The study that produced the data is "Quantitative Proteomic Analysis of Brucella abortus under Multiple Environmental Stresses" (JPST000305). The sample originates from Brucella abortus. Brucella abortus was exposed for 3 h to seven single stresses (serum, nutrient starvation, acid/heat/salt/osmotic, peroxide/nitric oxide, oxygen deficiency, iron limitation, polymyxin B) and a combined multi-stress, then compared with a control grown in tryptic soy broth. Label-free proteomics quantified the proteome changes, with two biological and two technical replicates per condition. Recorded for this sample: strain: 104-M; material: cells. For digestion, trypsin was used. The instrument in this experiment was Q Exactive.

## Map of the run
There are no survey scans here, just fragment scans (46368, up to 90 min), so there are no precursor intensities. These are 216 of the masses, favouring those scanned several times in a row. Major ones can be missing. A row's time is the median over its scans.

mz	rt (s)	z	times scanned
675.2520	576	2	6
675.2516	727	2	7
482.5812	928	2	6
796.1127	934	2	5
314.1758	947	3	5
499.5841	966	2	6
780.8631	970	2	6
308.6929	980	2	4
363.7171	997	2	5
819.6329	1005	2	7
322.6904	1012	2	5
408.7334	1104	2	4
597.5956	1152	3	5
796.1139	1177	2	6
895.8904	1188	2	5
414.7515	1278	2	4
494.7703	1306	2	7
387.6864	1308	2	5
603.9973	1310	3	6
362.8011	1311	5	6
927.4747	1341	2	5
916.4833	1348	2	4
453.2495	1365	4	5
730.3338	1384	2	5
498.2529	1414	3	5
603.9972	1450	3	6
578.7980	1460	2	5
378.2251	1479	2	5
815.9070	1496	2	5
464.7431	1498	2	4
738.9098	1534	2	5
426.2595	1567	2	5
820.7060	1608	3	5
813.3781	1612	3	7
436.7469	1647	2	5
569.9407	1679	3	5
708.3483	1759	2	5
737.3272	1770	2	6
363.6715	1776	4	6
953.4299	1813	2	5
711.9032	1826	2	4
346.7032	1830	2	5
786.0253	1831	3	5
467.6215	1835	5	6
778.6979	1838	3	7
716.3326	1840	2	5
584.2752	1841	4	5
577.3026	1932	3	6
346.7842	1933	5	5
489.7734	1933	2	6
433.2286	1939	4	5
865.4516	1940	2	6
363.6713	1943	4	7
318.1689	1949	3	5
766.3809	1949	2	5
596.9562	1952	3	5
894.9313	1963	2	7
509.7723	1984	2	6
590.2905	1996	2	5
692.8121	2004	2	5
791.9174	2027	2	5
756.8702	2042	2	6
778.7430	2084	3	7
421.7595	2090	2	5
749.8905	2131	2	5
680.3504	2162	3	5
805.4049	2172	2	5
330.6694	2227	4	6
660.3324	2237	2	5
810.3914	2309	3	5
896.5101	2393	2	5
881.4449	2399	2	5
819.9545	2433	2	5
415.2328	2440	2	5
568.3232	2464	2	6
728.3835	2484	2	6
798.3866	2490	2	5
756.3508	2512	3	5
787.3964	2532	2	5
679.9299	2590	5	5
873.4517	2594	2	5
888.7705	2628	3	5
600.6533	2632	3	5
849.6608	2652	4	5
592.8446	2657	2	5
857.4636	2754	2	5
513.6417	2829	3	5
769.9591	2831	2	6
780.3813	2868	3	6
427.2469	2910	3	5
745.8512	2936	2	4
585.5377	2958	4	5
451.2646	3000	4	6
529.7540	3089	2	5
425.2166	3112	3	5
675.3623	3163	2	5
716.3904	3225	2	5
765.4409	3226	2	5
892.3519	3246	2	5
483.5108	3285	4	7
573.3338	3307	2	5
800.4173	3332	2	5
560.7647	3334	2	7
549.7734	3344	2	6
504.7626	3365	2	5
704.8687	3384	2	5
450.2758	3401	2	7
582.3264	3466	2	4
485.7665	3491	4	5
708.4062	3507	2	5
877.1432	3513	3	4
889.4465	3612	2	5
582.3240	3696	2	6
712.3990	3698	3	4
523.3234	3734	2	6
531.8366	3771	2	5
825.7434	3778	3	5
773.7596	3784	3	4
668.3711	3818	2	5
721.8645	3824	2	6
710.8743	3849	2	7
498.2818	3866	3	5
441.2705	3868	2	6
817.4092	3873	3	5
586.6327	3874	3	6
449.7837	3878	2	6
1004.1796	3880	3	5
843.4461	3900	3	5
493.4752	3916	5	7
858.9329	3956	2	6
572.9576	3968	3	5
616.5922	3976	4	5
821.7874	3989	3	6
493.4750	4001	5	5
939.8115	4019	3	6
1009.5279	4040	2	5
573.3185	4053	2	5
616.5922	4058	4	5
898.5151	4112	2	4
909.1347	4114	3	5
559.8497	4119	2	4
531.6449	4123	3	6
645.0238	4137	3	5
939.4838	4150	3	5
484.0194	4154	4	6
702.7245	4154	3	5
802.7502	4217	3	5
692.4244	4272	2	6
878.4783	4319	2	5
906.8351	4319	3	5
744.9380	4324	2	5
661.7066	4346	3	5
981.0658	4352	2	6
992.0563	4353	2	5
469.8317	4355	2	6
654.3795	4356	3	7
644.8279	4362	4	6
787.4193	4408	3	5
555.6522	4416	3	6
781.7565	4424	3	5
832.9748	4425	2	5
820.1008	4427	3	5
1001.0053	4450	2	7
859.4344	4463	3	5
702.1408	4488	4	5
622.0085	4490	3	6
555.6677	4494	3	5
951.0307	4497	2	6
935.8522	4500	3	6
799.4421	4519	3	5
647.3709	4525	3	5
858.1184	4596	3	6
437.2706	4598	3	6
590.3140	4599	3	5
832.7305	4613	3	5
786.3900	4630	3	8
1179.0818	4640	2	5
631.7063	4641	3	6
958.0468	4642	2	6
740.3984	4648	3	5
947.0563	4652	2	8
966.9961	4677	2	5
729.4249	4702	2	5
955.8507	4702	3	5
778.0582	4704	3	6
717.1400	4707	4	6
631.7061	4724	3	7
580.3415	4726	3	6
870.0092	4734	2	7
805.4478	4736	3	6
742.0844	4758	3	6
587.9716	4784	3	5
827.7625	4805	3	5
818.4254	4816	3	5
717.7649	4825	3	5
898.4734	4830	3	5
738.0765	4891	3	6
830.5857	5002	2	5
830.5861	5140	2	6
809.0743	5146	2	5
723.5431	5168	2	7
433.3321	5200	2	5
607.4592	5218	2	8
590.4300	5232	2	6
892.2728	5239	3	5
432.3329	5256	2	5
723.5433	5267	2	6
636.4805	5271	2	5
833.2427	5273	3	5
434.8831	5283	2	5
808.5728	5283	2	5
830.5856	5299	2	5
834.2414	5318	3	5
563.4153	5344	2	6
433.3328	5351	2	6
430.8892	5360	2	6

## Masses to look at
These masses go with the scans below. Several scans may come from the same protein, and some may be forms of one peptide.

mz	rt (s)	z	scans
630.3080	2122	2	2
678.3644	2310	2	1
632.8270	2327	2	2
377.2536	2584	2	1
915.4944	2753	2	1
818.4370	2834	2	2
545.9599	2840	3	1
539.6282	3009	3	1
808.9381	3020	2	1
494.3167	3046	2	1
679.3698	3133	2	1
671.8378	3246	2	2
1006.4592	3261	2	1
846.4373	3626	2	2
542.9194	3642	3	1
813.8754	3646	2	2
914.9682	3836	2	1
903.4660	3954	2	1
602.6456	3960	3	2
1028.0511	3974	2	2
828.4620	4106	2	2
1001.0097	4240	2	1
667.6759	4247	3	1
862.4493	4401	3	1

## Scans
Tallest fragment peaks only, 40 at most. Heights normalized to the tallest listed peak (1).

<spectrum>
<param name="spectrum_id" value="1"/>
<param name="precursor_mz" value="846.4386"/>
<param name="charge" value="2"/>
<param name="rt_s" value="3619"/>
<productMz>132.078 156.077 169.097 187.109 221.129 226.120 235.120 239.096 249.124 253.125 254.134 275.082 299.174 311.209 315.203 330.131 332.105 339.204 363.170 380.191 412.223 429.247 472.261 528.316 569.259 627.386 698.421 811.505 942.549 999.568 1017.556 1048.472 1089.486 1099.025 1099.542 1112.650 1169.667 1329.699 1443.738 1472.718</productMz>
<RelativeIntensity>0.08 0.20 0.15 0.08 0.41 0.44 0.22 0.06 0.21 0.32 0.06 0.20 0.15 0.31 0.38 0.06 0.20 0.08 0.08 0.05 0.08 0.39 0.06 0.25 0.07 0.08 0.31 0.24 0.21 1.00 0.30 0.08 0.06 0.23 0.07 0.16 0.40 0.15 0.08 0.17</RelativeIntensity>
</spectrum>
Explained peaks: internal-PA at 169.097, a2 at 221.129, b2 at 249.124, internal-NC(+57.02) at 275.082, y3 at 315.203, internal-NC(+57.02)G at 332.105, b3 at 363.170, y4-17 at 412.223, y4 at 429.247, y5 at 528.316, y6 at 627.386, y7 at 698.421, y8 at 811.505, y9 at 942.549, y10 at 999.568, b10-17 at 1048.472, y11 at 1112.650, y12 at 1169.667, y13 at 1329.699, y14 at 1443.738
Match: TFNC(+57.02)GIGMIAVVNPAK (very high, 99%)
Protein: Phosphoribosylformylglycinamidine cyclo-ligase (purM, Q57E30)

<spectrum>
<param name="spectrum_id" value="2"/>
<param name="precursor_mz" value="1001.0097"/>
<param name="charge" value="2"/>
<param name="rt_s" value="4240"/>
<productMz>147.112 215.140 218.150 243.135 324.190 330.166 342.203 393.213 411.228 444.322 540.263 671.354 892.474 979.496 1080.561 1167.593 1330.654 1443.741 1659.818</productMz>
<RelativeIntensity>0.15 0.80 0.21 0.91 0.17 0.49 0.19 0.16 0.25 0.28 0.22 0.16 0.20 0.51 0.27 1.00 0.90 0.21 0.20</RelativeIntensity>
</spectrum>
Explained peaks: y1 at 147.112, a2 at 215.140, y2 at 218.150, b2 at 243.135, b3-18 at 324.190, internal-SEL at 330.166, b3 at 342.203, b4-18 at 411.228, y4 at 444.322, b5-18 at 540.263, b6 at 671.354, y8 at 892.474, y10 at 1080.561, y11 at 1167.593, y12 at 1330.654, y13 at 1443.741, y15 at 1659.818
Match: EIVSELYSTSGEFDLLAK (very high, 99%)
Protein: Transcriptional regulator, hypothetical (BruAb1_0100, Q57FR8)

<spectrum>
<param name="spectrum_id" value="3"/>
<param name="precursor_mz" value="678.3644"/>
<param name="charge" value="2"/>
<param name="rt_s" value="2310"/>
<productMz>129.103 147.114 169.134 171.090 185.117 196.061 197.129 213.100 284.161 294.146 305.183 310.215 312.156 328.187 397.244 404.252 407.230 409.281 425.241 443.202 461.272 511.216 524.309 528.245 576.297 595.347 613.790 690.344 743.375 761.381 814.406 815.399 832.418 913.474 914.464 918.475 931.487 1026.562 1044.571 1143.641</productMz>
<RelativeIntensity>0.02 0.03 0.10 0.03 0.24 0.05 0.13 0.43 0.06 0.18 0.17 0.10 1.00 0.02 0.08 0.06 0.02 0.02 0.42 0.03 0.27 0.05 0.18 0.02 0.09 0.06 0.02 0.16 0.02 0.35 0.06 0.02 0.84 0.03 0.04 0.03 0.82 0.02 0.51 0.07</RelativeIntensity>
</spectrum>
Explained peaks: y1-18 at 129.103, y1 at 147.114, internal-PV-28 at 169.134, internal-PV at 197.129, a3 at 284.161, b3-18 at 294.146, y3 at 305.183, internal-PVL at 310.215, b3 at 312.156, a4 at 397.244, y4 at 404.252, b4-18 at 407.230, internal-PVLV at 409.281, b4 at 425.241, y5 at 461.272, b5 at 524.309, y6 at 576.297, b6 at 595.347, y7 at 690.344, y8-18 at 743.375, y8 at 761.381, y9-18 at 814.406, y9-17 at 815.399, y9 at 832.418, y10-18 at 913.474, y10-17 at 914.464, y10 at 931.487, y11-18 at 1026.562, y11 at 1044.571, y12 at 1143.641
Match: DPVLVAANDGVGTK (very high, 99%)
Protein: Phosphoribosylformylglycinamidine cyclo-ligase (purM, Q57E30)

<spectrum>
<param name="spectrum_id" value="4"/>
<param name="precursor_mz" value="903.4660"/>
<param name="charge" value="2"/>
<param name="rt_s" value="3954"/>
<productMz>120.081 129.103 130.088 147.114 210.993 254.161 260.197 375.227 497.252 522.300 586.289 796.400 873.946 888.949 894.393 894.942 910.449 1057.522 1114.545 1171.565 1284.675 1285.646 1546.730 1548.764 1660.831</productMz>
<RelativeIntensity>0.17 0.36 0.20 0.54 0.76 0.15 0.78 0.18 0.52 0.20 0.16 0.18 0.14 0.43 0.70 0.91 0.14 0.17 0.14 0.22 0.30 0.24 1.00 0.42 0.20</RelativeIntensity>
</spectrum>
Explained peaks: immonium F at 120.081, y1-18 at 129.103, y1-17 at 130.088, y1 at 147.114, b2 at 254.161, y2 at 260.197, y3 at 375.227, b5 at 497.252, y4 at 522.300, b13^2+ at 586.289, b8 at 796.400, parent-17^2+ at 894.942, b10 at 910.449, b11 at 1057.522, b12 at 1114.545, b13 at 1171.565, b16 at 1546.730
Match: RPGADGEIGGFGGLFDLK (very high, 99%)
Protein: Phosphoribosylformylglycinamidine cyclo-ligase (purM, Q57E30)

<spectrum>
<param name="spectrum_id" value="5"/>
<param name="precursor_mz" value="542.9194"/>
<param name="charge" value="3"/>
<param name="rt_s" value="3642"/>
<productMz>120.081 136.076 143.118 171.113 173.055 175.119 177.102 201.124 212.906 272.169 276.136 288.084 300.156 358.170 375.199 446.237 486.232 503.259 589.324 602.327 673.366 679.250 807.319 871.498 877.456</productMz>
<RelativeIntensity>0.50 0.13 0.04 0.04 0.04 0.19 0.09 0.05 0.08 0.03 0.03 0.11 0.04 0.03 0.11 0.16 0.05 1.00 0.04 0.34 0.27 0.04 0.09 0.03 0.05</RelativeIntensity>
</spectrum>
Explained peaks: immonium F at 120.081, immonium Y at 136.076, internal-AV-28 at 143.118, internal-AV at 171.113, b2 at 173.055, y1 at 175.119, internal-AGF at 276.136, b3 at 288.084, internal-DLA at 300.156, y3-17 at 358.170, y3 at 375.199, y4 at 446.237, y5-17 at 486.232, y5 at 503.259, y6 at 602.327, y7 at 673.366, b8 at 807.319, y9 at 877.456
Match: DGDYDLAGFAVGAAER (very high, 99%)
Protein: Phosphoribosylformylglycinamidine cyclo-ligase (purM, Q57E30)

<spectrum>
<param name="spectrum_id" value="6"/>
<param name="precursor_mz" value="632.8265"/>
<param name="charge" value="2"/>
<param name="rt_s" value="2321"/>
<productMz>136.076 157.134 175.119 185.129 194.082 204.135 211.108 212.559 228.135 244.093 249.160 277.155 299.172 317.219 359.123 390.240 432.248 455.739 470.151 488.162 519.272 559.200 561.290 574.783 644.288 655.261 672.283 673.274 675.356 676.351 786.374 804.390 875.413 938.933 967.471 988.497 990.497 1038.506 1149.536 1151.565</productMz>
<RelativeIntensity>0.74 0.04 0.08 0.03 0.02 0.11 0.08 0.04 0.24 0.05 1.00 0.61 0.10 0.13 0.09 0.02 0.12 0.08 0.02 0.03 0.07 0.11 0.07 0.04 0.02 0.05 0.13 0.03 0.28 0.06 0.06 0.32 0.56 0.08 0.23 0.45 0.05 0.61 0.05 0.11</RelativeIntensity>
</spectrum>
Explained peaks: immonium Y at 136.076, internal-IA-28 at 157.134, internal-IA at 185.129, y2 at 204.135, internal-EN at 244.093, a2 at 249.160, b2 at 277.155, y3 at 317.219, internal-NED at 359.123, b3 at 390.240, y4 at 432.248, internal-ENED at 488.162, y5 at 561.290, y8 at 875.413, y9 at 988.497, y10 at 1151.565
Match: IYIAENEDIGK (very high, 99%)
Protein: Transcriptional regulator, hypothetical (BruAb1_0100, Q57FR8)
Probably mixed in: VQAYEGVC(+57.02)IAR [z=2] - y1 at 175.119, b2 at 228.135, b3 at 299.172, y4 at 519.272, y8 at 967.471, y9 at 1038.506

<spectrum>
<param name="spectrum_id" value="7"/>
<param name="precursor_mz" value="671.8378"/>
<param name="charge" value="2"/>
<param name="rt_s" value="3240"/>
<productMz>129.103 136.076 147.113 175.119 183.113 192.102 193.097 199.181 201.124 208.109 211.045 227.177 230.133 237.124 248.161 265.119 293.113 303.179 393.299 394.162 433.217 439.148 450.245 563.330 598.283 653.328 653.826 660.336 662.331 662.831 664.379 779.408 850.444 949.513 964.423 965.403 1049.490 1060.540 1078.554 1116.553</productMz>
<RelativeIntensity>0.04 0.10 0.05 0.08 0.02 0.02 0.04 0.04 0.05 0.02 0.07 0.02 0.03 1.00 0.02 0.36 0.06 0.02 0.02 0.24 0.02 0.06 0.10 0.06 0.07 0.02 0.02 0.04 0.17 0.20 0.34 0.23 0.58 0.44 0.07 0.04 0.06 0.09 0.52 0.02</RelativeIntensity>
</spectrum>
Explained peaks: immonium Y at 136.076, y1 at 175.119, a2 at 237.124, b2 at 265.119, internal-YE at 293.113, y2 at 303.179, b3 at 394.162, y3-17 at 433.217, y3 at 450.245, y4 at 563.330, parent-18^2+ at 662.831, y5 at 664.379, y6 at 779.408, y7 at 850.444, y8 at 949.513, y9-18 at 1060.540, y9 at 1078.554
Match: TYEVADTLFQR (very high, 99%)
Protein: Transcriptional regulator, hypothetical (BruAb1_0100, Q57FR8)

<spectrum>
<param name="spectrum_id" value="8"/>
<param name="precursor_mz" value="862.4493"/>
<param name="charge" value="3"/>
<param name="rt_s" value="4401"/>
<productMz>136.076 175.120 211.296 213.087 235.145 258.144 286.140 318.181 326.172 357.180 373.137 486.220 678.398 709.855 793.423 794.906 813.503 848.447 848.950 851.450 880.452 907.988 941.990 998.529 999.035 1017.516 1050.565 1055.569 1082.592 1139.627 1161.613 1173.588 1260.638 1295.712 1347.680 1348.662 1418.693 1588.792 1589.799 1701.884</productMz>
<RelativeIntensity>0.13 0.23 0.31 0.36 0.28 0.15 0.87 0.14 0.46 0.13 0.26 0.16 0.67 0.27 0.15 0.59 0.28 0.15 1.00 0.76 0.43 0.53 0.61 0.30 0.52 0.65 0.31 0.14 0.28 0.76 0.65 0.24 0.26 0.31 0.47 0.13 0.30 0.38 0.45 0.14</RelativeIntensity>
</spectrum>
Explained peaks: y1 at 175.120, a3 at 258.144, b3 at 286.140, b4 at 357.180, internal-AEGD at 373.137, b5 at 486.220, y6 at 678.398, y14^2+ at 709.855, y7 at 793.423, y16^2+ at 794.906, y17^2+ at 851.450, y8 at 880.452, y18^2+ at 907.988, y9 at 1017.516, y21^2+ at 1050.565, y11 at 1173.588, y12 at 1260.638, y13 at 1347.680, y14 at 1418.693, y16 at 1588.792, y16 M+1 at 1589.799, y17 at 1701.884
Match: GDIAEGDIILGLASSGVHSN(+0.98)GFSLVR (very high, 98%)
Protein: Phosphoribosylformylglycinamidine cyclo-ligase (purM, Q57E30)

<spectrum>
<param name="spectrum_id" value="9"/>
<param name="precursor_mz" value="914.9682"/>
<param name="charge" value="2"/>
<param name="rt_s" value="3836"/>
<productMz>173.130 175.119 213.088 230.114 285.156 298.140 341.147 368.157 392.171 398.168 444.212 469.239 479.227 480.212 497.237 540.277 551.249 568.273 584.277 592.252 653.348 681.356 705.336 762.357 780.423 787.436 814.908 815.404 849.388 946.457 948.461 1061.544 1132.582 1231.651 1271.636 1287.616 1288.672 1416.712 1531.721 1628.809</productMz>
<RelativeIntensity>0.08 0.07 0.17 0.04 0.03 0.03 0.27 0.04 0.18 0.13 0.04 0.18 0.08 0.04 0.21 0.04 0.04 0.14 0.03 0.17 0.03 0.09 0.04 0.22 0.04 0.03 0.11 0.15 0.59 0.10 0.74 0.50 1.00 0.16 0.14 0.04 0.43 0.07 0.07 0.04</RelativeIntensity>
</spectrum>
Explained peaks: a2 at 173.130, y1 at 175.119, internal-PD at 213.088, internal-QGV at 285.156, internal-PDQ at 341.147, y3 at 392.171, internal-PDQG at 398.168, internal-PDQGV at 497.237, internal-PDQGVA at 568.273, y5 at 592.252, y6 at 705.336, y7 at 762.357, y16^2+ at 814.908, y16^2+ M+1 at 815.404, y8 at 849.388, y9 at 948.461, y10 at 1061.544, y11 at 1132.582, y12 at 1231.651, y13-17 at 1271.636, y13 at 1288.672, y14 at 1416.712, y16 at 1628.809
Match: LSPDQGVAIVSGIAEGC(+57.02)R (very high, 99%)
Protein: Phosphoribosylformylglycinamidine cyclo-ligase (purM, Q57E30)

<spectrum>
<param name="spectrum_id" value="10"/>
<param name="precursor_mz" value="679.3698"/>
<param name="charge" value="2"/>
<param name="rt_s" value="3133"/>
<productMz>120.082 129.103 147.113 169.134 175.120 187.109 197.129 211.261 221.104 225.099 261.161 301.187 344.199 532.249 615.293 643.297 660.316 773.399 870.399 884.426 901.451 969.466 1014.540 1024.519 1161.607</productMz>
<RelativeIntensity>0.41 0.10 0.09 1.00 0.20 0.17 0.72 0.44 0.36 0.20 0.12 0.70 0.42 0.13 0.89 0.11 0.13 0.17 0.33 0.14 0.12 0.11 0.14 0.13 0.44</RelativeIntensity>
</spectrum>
Explained peaks: immonium F at 120.082, y1-18 at 129.103, y1 at 147.113, a2 at 169.134, y2-17 at 187.109, b2 at 197.129, internal-FL at 261.161, y3 at 301.187, b3 at 344.199, y5 at 532.249, y6-17 at 643.297, y6 at 660.316, y7 at 773.399, y8-17 at 884.426, y8 at 901.451, y9 at 1014.540, y10 at 1161.607
Match: PVFLQLQC(+57.02)APGK (very high, 99%)
Protein: Transcriptional regulator, hypothetical (BruAb1_0100, Q57FR8)

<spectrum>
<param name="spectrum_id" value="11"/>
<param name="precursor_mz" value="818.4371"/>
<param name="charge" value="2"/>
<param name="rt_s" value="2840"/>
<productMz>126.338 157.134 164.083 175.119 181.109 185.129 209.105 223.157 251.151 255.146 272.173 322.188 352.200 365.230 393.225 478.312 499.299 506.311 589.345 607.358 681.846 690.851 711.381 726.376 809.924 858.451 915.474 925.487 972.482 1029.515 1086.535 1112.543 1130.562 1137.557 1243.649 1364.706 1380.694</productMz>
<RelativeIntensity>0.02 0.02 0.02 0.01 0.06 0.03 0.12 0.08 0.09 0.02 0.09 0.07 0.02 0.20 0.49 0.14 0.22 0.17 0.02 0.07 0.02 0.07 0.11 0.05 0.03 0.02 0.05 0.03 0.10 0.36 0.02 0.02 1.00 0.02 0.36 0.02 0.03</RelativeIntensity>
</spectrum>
Explained peaks: a2 at 157.134, y1 at 175.119, internal-AH-28 at 181.109, b2 at 185.129, internal-AH at 209.105, internal-HI-28 at 223.157, internal-HI at 251.151, y2-17 at 255.146, y2 at 272.173, internal-LAH at 322.188, b8-18^2+ at 352.200, a4 at 365.230, b4 at 393.225, a5 at 478.312, y4 at 499.299, b5 at 506.311, b6-18 at 589.345, b6 at 607.358, y13-18^2+ at 681.846, y13^2+ at 690.851, y6 at 711.381, y14^2+ at 726.376, parent-17^2+ at 809.924, y7 at 858.451, y8 at 915.474, b10 at 925.487, y9 at 972.482, y10 at 1029.515, y11-18 at 1112.543, y11 at 1130.562, y12 at 1243.649, b14 at 1364.706, y13 at 1380.694
Match: ALAHITGGGFPDNIPR (very high, 99%)
Protein: Phosphoribosylformylglycinamidine cyclo-ligase (purM, Q57E30)

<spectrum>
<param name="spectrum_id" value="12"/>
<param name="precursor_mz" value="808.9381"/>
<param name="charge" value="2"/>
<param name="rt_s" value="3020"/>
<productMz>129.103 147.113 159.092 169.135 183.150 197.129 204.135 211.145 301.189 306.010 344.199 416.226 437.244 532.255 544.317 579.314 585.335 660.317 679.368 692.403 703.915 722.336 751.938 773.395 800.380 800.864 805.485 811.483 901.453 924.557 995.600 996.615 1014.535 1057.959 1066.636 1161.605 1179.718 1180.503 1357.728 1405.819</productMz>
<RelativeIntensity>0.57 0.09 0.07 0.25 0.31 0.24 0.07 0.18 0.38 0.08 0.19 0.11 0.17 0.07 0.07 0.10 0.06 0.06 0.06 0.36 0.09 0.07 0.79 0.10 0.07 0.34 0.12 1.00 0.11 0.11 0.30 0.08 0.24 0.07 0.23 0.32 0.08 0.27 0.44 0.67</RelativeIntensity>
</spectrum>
Compared with scan 10, this peptide measures about 259.14 Da heavier. Shared peaks include that scan's y1, y3, y5, y6, y7, y8, y9 and y10.
Explained peaks: y1-18 at 129.103, y1 at 147.113, y2 at 204.135, y3 at 301.189, internal-PVF at 344.199, y5 at 532.255, internal-PVFLQ at 585.335, y6 at 660.317, y12^2+ at 679.368, y7 at 773.395, y8 at 901.453, y9 at 1014.535, y10 at 1161.605, y12 at 1357.728
Match: MKPVFLQLQC(+57.02)APGK (very high, 99%)
Protein: Transcriptional regulator, hypothetical (BruAb1_0100, Q57FR8)
Probably mixed in: LPPELAAIPAVKPGSR [z=2] - b2 at 211.145, y4 at 416.226, y5 at 544.317, b8 at 805.485, y8 at 811.483, y9 at 924.557, y10 at 995.600, y11 at 1066.636, y12 at 1179.718, y14 at 1405.819

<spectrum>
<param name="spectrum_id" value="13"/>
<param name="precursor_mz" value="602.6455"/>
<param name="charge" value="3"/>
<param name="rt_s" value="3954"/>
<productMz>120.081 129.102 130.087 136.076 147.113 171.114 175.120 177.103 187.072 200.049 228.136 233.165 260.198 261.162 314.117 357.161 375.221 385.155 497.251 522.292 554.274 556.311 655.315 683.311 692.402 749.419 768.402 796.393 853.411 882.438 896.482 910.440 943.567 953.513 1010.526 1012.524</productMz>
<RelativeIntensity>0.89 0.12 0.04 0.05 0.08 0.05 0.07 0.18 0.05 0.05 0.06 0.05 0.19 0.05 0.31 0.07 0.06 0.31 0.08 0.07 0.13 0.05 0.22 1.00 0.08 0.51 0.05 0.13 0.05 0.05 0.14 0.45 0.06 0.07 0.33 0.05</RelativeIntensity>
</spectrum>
The same neutral mass as scan 4, at another charge and at about the same time. Recurring here: that scan's b5, b8, b10, y1, y2, y3 and y4.
Explained peaks: immonium F at 120.081, y1-18 at 129.102, y1-17 at 130.087, y1 at 147.113, internal-IG at 171.114, internal-AD at 187.072, internal-IGG at 228.136, internal-LF-28 at 233.165, y2 at 260.198, internal-LF at 261.162, y3 at 375.221, b5 at 497.251, y4 at 522.292, b6 at 554.274, a7 at 655.315, b7 at 683.311, y6 at 692.402, y7 at 749.419, a8 at 768.402, b8 at 796.393, b9 at 853.411, a10 at 882.438, y8 at 896.482, b10 at 910.440, y9 at 953.513, y10 at 1010.526
Match: RPGADGEIGGFGGLFDLK (very high, 99%)
Protein: Phosphoribosylformylglycinamidine cyclo-ligase (purM, Q57E30)

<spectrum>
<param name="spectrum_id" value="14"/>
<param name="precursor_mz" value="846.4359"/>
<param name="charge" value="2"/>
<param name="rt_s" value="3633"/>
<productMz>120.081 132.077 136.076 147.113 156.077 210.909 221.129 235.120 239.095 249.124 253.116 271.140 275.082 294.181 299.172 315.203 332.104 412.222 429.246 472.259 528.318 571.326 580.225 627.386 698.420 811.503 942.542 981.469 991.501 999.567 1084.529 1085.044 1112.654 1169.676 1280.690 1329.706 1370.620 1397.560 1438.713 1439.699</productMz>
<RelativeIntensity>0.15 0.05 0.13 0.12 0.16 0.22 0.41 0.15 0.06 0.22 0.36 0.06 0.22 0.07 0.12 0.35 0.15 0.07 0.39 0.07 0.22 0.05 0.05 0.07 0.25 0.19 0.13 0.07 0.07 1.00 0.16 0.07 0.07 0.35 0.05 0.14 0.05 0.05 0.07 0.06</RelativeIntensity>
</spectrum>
The same precursor as scan 1 and at about the same time. Recurring here: that scan's y6, y7, y8, y9, y10, y11, y12 and y13.
Explained peaks: immonium F at 120.081, y1 at 147.113, a2 at 221.129, b2 at 249.124, internal-NC(+57.02) at 275.082, y3 at 315.203, internal-NC(+57.02)G at 332.104, y4-17 at 412.222, y4 at 429.246, y5 at 528.318, b5 at 580.225, y6 at 627.386, y7 at 698.420, y8 at 811.503, y9 at 942.542, y10 at 999.567, y11 at 1112.654, y12 at 1169.676, y13 at 1329.706
Match: TFNC(+57.02)GIGMIAVVNPAK (very high, 99%)
Protein: Phosphoribosylformylglycinamidine cyclo-ligase (purM, Q57E30)

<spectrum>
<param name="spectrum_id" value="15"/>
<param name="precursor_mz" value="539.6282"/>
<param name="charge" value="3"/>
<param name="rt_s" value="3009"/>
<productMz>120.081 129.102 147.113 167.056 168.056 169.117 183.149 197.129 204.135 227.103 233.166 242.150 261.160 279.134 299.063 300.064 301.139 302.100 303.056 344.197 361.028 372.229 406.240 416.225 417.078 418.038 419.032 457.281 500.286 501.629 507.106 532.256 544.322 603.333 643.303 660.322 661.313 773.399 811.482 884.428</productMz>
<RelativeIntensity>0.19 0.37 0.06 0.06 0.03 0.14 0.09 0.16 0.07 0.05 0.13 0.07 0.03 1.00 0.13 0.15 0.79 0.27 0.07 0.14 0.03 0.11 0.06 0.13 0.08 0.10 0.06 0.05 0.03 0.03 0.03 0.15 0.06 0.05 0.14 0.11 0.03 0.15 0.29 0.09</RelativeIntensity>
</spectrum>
The same neutral mass as scan 12, at another charge and at about the same time. Recurring here: scan 12's y1, y2, y5 and y7.
Explained peaks: immonium F at 120.081, y1-18 at 129.102, y1 at 147.113, y2 at 204.135, y4 at 372.229, y5 at 532.256, b5 at 603.333, y7 at 773.399, y8-17 at 884.428
Match: MKPVFLQLQC(+57.02)APGK (very high, 99%)
Protein: Transcriptional regulator, hypothetical (BruAb1_0100, Q57FR8)

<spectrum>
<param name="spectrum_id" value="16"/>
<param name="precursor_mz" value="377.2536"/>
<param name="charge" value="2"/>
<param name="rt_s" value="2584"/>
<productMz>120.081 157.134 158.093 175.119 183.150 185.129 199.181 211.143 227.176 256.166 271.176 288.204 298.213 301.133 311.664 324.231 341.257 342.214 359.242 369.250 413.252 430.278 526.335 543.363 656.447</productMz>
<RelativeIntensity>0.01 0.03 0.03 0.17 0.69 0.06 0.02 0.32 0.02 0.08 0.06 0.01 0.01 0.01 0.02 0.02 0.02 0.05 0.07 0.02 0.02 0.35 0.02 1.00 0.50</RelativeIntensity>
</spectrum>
Explained peaks: internal-LA-28 at 157.134, y1-17 at 158.093, y1 at 175.119, a2 at 183.150, internal-LA at 185.129, internal-LL-28 at 199.181, b2 at 211.143, internal-LL at 227.176, internal-LAA at 256.166, y2-17 at 271.176, y2 at 288.204, internal-LLA at 298.213, b3 at 324.231, y3-17 at 342.214, y3 at 359.242, internal-LLAA at 369.250, y4-17 at 413.252, y4 at 430.278, y5-17 at 526.335, y5 at 543.363, y6 at 656.447
Match: PLLAAIR (high, 90%) or PLIAALR (very low, 5%)
The sequence fits with Ile and with Leu.
Protein: Phosphoribosylformylglycinamidine cyclo-ligase (purM, Q57E30)

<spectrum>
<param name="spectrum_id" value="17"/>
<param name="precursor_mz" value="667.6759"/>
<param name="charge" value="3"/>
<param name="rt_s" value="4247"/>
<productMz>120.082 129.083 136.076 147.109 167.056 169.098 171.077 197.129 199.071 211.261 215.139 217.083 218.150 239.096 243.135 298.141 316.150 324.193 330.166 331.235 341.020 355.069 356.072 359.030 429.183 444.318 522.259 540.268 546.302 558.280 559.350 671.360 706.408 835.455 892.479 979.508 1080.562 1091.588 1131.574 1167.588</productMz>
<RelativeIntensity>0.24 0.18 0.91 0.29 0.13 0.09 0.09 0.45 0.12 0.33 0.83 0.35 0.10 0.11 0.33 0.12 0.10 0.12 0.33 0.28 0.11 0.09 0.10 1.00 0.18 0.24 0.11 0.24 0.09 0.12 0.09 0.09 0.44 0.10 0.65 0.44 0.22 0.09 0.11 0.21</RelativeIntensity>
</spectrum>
Same neutral mass as scan 2, in a different charge state and at about the same time. The peaks in common include scan 2's b2, b6, y2, y4, y8, y10 and y11.
Explained peaks: immonium F at 120.082, immonium Y at 136.076, internal-SE-18 at 199.071, a2 at 215.139, internal-SE at 217.083, y2 at 218.150, b2 at 243.135, internal-VSE-18 at 298.141, internal-VSE at 316.150, b3-18 at 324.193, internal-SEL at 330.166, y3 at 331.235, y4 at 444.318, b5-18 at 540.268, b5 at 558.280, y5 at 559.350, b6 at 671.360, y6 at 706.408, y7 at 835.455, y8 at 892.479, y9 at 979.508, y10 at 1080.562, y11 at 1167.588
Match: EIVSELYSTSGEFDLLAK (very high, 99%)
Protein: Transcriptional regulator, hypothetical (BruAb1_0100, Q57FR8)

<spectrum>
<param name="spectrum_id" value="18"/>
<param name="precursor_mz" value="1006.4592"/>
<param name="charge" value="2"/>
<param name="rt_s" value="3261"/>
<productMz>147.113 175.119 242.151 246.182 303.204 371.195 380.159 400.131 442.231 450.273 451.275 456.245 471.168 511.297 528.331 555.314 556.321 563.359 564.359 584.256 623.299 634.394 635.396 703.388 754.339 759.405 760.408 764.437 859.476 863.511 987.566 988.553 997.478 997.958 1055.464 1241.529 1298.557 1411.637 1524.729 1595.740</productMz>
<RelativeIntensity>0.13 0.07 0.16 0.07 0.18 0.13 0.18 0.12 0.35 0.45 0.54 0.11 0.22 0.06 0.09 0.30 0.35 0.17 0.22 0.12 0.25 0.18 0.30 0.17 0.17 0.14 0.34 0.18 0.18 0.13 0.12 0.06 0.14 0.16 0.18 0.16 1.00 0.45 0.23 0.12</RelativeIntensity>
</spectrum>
Explained peaks: y1 at 175.119, b4-17 at 400.131, b5-17 at 471.168, b6-17 at 584.256, y5 at 623.299, y6 at 754.339, y9 at 1055.464, y11 at 1241.529, y12 at 1298.557, y13 at 1411.637, y14 at 1524.729
Match: QAGC(+57.02)ALIGGETAEMPGMYR (very high, 99%)
Protein: Phosphoribosylformylglycinamidine cyclo-ligase (purM, Q57E30)

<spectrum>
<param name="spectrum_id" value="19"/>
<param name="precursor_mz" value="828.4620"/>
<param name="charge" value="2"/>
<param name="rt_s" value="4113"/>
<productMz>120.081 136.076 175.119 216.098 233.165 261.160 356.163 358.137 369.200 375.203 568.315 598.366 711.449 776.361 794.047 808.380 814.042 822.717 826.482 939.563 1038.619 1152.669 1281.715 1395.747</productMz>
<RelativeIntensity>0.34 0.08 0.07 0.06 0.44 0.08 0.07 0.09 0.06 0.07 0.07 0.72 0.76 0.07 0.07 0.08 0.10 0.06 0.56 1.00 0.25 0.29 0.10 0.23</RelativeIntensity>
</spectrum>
Explained peaks: immonium F at 120.081, y1 at 175.119, a2 at 233.165, b2 at 261.160, internal-NEN at 358.137, b3 at 375.203, y5 at 598.366, y6 at 711.449, y7 at 826.482, y8 at 939.563, y9 at 1038.619, y10 at 1152.669, y11 at 1281.715, y12 at 1395.747
Match: FINENVLDIPNIVR (very high, 99%)
Protein: Transcriptional regulator, hypothetical (BruAb1_0100, Q57FR8)

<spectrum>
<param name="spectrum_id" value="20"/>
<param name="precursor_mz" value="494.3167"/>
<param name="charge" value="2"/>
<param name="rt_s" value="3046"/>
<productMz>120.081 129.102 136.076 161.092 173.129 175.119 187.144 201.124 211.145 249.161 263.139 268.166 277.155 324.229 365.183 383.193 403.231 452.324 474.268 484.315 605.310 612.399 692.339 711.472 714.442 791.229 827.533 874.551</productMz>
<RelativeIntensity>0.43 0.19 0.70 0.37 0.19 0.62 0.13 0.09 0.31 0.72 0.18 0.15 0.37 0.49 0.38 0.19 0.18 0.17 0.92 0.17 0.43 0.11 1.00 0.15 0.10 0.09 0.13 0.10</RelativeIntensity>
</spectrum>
Explained peaks: immonium Y at 136.076, y2 at 161.092, a2 at 249.161, b2 at 277.155, internal-PLL at 324.229, internal-KPLL at 452.324, y5 at 484.315, y6 at 612.399, y7 at 711.472, b6 at 714.442, b7 at 827.533, y8 at 874.551
Match: IYVKPLLAA (very high, 99%)
Protein: Phosphoribosylformylglycinamidine cyclo-ligase (purM, Q57E30)

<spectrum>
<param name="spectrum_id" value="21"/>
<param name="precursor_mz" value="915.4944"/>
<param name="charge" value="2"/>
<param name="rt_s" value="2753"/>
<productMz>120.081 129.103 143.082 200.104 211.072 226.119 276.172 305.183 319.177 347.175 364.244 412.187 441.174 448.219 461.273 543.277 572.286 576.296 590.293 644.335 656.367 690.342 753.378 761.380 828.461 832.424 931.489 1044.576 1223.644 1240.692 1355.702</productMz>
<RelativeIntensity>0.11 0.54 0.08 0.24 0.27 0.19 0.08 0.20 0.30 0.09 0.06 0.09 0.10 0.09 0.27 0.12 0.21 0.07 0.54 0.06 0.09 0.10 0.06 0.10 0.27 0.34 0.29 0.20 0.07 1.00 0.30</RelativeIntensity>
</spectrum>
Compared with scan 3, the neutral mass is about 474.26 Da heavier. Recurring here: scan 3's y3, y5, y6, y7, y8, y9, y10 and y11.
Explained peaks: immonium F at 120.081, y1-18 at 129.103, b2 at 143.082, b3 at 200.104, internal-FK at 276.172, y3 at 305.183, a4 at 319.177, b4 at 347.175, internal-GFKD at 448.219, y5 at 461.273, b6-18 at 572.286, y6 at 576.296, b6 at 590.293, y7 at 690.342, y8 at 761.380, y9 at 832.424, y10 at 931.489, y11 at 1044.576, y13 at 1240.692, y14 at 1355.702
Match: AAGFKDPVLVAANDGVGTK (very high, 99%)
Protein: Phosphoribosylformylglycinamidine cyclo-ligase (purM, Q57E30)

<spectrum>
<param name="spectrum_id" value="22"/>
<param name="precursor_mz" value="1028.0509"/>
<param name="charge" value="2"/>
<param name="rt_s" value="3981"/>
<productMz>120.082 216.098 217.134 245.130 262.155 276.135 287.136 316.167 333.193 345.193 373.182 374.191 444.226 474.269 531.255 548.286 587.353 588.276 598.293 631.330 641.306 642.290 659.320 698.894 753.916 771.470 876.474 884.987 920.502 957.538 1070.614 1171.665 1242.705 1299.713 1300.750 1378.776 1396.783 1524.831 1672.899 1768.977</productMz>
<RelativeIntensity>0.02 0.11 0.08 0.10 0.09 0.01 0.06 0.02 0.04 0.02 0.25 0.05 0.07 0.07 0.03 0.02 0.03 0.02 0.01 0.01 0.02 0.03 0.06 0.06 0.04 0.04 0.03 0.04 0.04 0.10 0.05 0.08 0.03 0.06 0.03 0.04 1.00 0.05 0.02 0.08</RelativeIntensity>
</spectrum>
Explained peaks: immonium F at 120.082, b2 at 216.098, internal-PF-28 at 217.134, internal-PF at 245.130, internal-FQ at 276.135, b3 at 287.136, internal-APF at 316.167, internal-QAPF at 444.226, y4 at 474.269, b5 at 531.255, y5 at 587.353, b6-18 at 641.306, b6-17 at 642.290, b6 at 659.320, y14^2+ at 698.894, y15-18^2+ at 753.916, y7 at 771.470, y17-17^2+ at 876.474, y17^2+ at 884.987, y18^2+ at 920.502, y9 at 957.538, y10 at 1070.614, y11 at 1171.665, y12 at 1242.705, y13 at 1299.713, y14-18 at 1378.776, y14 at 1396.783, y15 at 1524.831, y17 at 1768.977
Match: SQAPFQPGATLGEALLTPTR (very high, 99%)
Protein: Phosphoribosylformylglycinamidine cyclo-ligase (purM, Q57E30)

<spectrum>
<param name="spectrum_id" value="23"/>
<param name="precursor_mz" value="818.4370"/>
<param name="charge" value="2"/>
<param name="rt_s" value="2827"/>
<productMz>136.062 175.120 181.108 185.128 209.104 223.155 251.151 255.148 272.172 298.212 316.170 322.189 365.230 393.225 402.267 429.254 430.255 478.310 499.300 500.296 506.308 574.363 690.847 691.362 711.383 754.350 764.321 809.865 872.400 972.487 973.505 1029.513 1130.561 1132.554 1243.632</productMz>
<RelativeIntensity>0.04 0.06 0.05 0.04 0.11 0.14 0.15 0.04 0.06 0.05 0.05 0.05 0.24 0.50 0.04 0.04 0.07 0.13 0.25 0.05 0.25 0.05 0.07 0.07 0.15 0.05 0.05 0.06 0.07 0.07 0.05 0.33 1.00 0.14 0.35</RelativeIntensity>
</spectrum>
The same precursor as scan 11 and at about the same time. The peaks in common include scan 11's y2, y4, y6, y9, y10, y11, y12 and y13^2+.
Explained peaks: y1 at 175.120, internal-AH-28 at 181.108, b2 at 185.128, internal-AH at 209.104, internal-HI-28 at 223.155, internal-HI at 251.151, y2-17 at 255.148, y2 at 272.172, internal-LAH at 322.189, a4 at 365.230, b4 at 393.225, a5 at 478.310, y4 at 499.300, b5 at 506.308, y13^2+ at 690.847, y6 at 711.383, y9 at 972.487, y10 at 1029.513, y11 at 1130.561, y12 at 1243.632
Match: ALAHITGGGFPDNIPR (very high, 99%)
Protein: Phosphoribosylformylglycinamidine cyclo-ligase (purM, Q57E30)

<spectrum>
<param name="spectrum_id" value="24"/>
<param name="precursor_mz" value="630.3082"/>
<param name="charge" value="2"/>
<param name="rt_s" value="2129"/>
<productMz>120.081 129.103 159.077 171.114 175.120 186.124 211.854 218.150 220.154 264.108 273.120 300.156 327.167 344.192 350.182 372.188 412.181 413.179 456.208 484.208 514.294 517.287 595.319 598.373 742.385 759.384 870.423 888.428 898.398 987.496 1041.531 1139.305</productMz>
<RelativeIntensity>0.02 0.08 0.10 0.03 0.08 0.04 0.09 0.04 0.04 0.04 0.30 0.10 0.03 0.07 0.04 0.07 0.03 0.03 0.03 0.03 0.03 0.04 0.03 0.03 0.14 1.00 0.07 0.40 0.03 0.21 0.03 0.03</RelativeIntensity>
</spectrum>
Explained peaks: b2 at 159.077, y1 at 175.120, b3 at 273.120, a4 at 344.192, b4 at 372.188, b5-17 at 484.208, y6 at 759.384, y7-18 at 870.423, y7 at 888.428, y8 at 987.496
Match: TGNVEPNEMLR (very high, 99%)
Protein: Phosphoribosylformylglycinamidine cyclo-ligase (purM, Q57E30)

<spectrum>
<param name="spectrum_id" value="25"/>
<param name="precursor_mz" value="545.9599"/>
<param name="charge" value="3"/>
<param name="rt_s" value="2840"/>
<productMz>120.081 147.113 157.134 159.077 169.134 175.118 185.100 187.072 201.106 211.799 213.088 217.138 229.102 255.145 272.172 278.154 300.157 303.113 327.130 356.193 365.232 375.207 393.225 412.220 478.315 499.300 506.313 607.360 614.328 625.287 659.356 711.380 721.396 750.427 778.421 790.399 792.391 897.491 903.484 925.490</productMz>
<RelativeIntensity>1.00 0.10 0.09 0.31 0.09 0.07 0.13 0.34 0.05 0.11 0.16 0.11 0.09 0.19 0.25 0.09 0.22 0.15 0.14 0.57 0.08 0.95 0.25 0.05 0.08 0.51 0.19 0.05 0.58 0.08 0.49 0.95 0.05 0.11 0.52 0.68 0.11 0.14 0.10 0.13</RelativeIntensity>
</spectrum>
Same neutral mass as scan 23, at another charge and at about the same time. The peaks in common include that scan's b4, b5, y1, y2, y4 and y6.
Explained peaks: immonium F at 120.081, a2 at 157.134, internal-TG at 159.077, y1 at 175.118, internal-PD at 213.088, y2-17 at 255.145, y2 at 272.172, internal-PDN at 327.130, y6^2+ at 356.193, a4 at 365.232, b4 at 393.225, a5 at 478.315, y4 at 499.300, b5 at 506.313, b6 at 607.360, y5 at 614.328, y6 at 711.380, b8 at 721.396, a9 at 750.427, b9 at 778.421, a10 at 897.491, b10 at 925.490
Match: ALAHITGGGFPDNIPR (very high, 99%)
Protein: Phosphoribosylformylglycinamidine cyclo-ligase (purM, Q57E30)
Probably mixed in: DAIMGNIPMK [z=2] - y1 at 147.113, b2 at 187.072, y2 at 278.154, b3 at 300.157, y3 at 375.207, y6 at 659.356, y7 at 790.399, y8 at 903.484

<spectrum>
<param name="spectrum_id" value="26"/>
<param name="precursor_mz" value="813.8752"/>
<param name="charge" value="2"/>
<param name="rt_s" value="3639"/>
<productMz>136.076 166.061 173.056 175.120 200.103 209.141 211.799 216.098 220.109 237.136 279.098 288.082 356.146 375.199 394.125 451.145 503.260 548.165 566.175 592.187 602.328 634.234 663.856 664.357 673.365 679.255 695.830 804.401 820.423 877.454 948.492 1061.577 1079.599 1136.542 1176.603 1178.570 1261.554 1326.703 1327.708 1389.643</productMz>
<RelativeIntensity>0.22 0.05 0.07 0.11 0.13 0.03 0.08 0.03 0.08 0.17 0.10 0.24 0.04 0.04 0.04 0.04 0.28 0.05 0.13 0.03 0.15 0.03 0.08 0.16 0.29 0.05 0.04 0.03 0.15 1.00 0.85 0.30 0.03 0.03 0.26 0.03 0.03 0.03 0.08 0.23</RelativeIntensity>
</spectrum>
The same neutral mass as scan 5, in a different charge state and at about the same time. Recurring here: that scan's b2, b3, y1, y3, y5, y6, y7 and y9.
Explained peaks: immonium Y at 136.076, b2 at 173.056, y1 at 175.120, internal-GAA at 200.103, internal-DY at 279.098, b3 at 288.082, y3 at 375.199, internal-DYD at 394.125, b4 at 451.145, y5 at 503.260, b5-18 at 548.165, b5 at 566.175, y6 at 602.328, y7 at 673.365, b6 at 679.255, y9 at 877.454, y10 at 948.492, y11 at 1061.577, y12 at 1176.603
Match: DGDYDLAGFAVGAAER (very high, 99%)
Protein: Phosphoribosylformylglycinamidine cyclo-ligase (purM, Q57E30)

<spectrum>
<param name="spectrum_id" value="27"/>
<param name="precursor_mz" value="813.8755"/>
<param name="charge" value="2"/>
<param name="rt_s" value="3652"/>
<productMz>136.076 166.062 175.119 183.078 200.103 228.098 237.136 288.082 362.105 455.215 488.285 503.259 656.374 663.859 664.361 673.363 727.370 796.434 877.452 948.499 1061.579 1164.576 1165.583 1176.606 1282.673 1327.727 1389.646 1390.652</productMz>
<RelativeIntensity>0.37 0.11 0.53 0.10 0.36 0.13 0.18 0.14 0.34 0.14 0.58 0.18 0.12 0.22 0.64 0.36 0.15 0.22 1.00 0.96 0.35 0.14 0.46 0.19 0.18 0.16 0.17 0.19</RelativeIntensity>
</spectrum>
Same neutral mass as scan 5, in a different charge state and at about the same time. Recurring here: scan 5's b3, y1, y5, y7 and y9.
Explained peaks: immonium Y at 136.076, y1 at 175.119, internal-GAA at 200.103, b3 at 288.082, y5 at 503.259, y7 at 673.363, y9 at 877.452, y10 at 948.499, y11 at 1061.579, y12 at 1176.606
Match: DGDYDLAGFAVGAAER (very high, 99%)
Protein: Phosphoribosylformylglycinamidine cyclo-ligase (purM, Q57E30)

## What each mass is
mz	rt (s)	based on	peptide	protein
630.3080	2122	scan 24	TGNVEPNEMLR	purM
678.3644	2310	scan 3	DPVLVAANDGVGTK	purM
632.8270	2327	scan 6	IYIAENEDIGK	Transcriptional regulator, hypothetical (Q57FR8)
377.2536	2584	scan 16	PLLAAIR	purM
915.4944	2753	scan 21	AAGFKDPVLVAANDGVGTK	purM
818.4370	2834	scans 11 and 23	ALAHITGGGFPDNIPR	purM
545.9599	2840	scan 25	ALAHITGGGFPDNIPR	purM
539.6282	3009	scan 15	MKPVFLQLQC(+57.02)APGK	Transcriptional regulator, hypothetical (Q57FR8)
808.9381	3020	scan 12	MKPVFLQLQC(+57.02)APGK	Transcriptional regulator, hypothetical (Q57FR8)
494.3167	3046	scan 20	IYVKPLLAA	purM
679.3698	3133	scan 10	PVFLQLQC(+57.02)APGK	Transcriptional regulator, hypothetical (Q57FR8)
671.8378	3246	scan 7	TYEVADTLFQR	Transcriptional regulator, hypothetical (Q57FR8)
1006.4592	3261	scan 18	QAGC(+57.02)ALIGGETAEMPGMYR	purM
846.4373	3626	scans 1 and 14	TFNC(+57.02)GIGMIAVVNPAK	purM
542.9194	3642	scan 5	DGDYDLAGFAVGAAER	purM
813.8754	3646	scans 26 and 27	DGDYDLAGFAVGAAER	purM
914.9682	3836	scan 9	LSPDQGVAIVSGIAEGC(+57.02)R	purM
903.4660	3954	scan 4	RPGADGEIGGFGGLFDLK	purM
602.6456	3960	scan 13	RPGADGEIGGFGGLFDLK	purM
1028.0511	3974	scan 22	SQAPFQPGATLGEALLTPTR	purM
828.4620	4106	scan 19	FINENVLDIPNIVR	Transcriptional regulator, hypothetical (Q57FR8)
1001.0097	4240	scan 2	EIVSELYSTSGEFDLLAK	Transcriptional regulator, hypothetical (Q57FR8)
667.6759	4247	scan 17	EIVSELYSTSGEFDLLAK	Transcriptional regulator, hypothetical (Q57FR8)
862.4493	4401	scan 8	GDIAEGDIILGLASSGVHSN(+0.98)GFSLVR	purM

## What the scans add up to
- Scans 1, 3, 4, 5, 8, 9, 11, 13, 14, 16, 18, 20, 21, 22, 23, 24, 25, 26 and 27: 13 peptides of Phosphoribosylformylglycinamidine cyclo-ligase (purM, Q57E30). These scans cover residues 41-77, 121-173, 180-205, 217-247, 254-269 and 296-322 of its 359 residues.
- Scans 2, 6, 7, 10, 12, 15, 17 and 19: 6 peptides of Transcriptional regulator, hypothetical (BruAb1_0100, Q57FR8). These scans cover residues 1-68 of its 78 residues.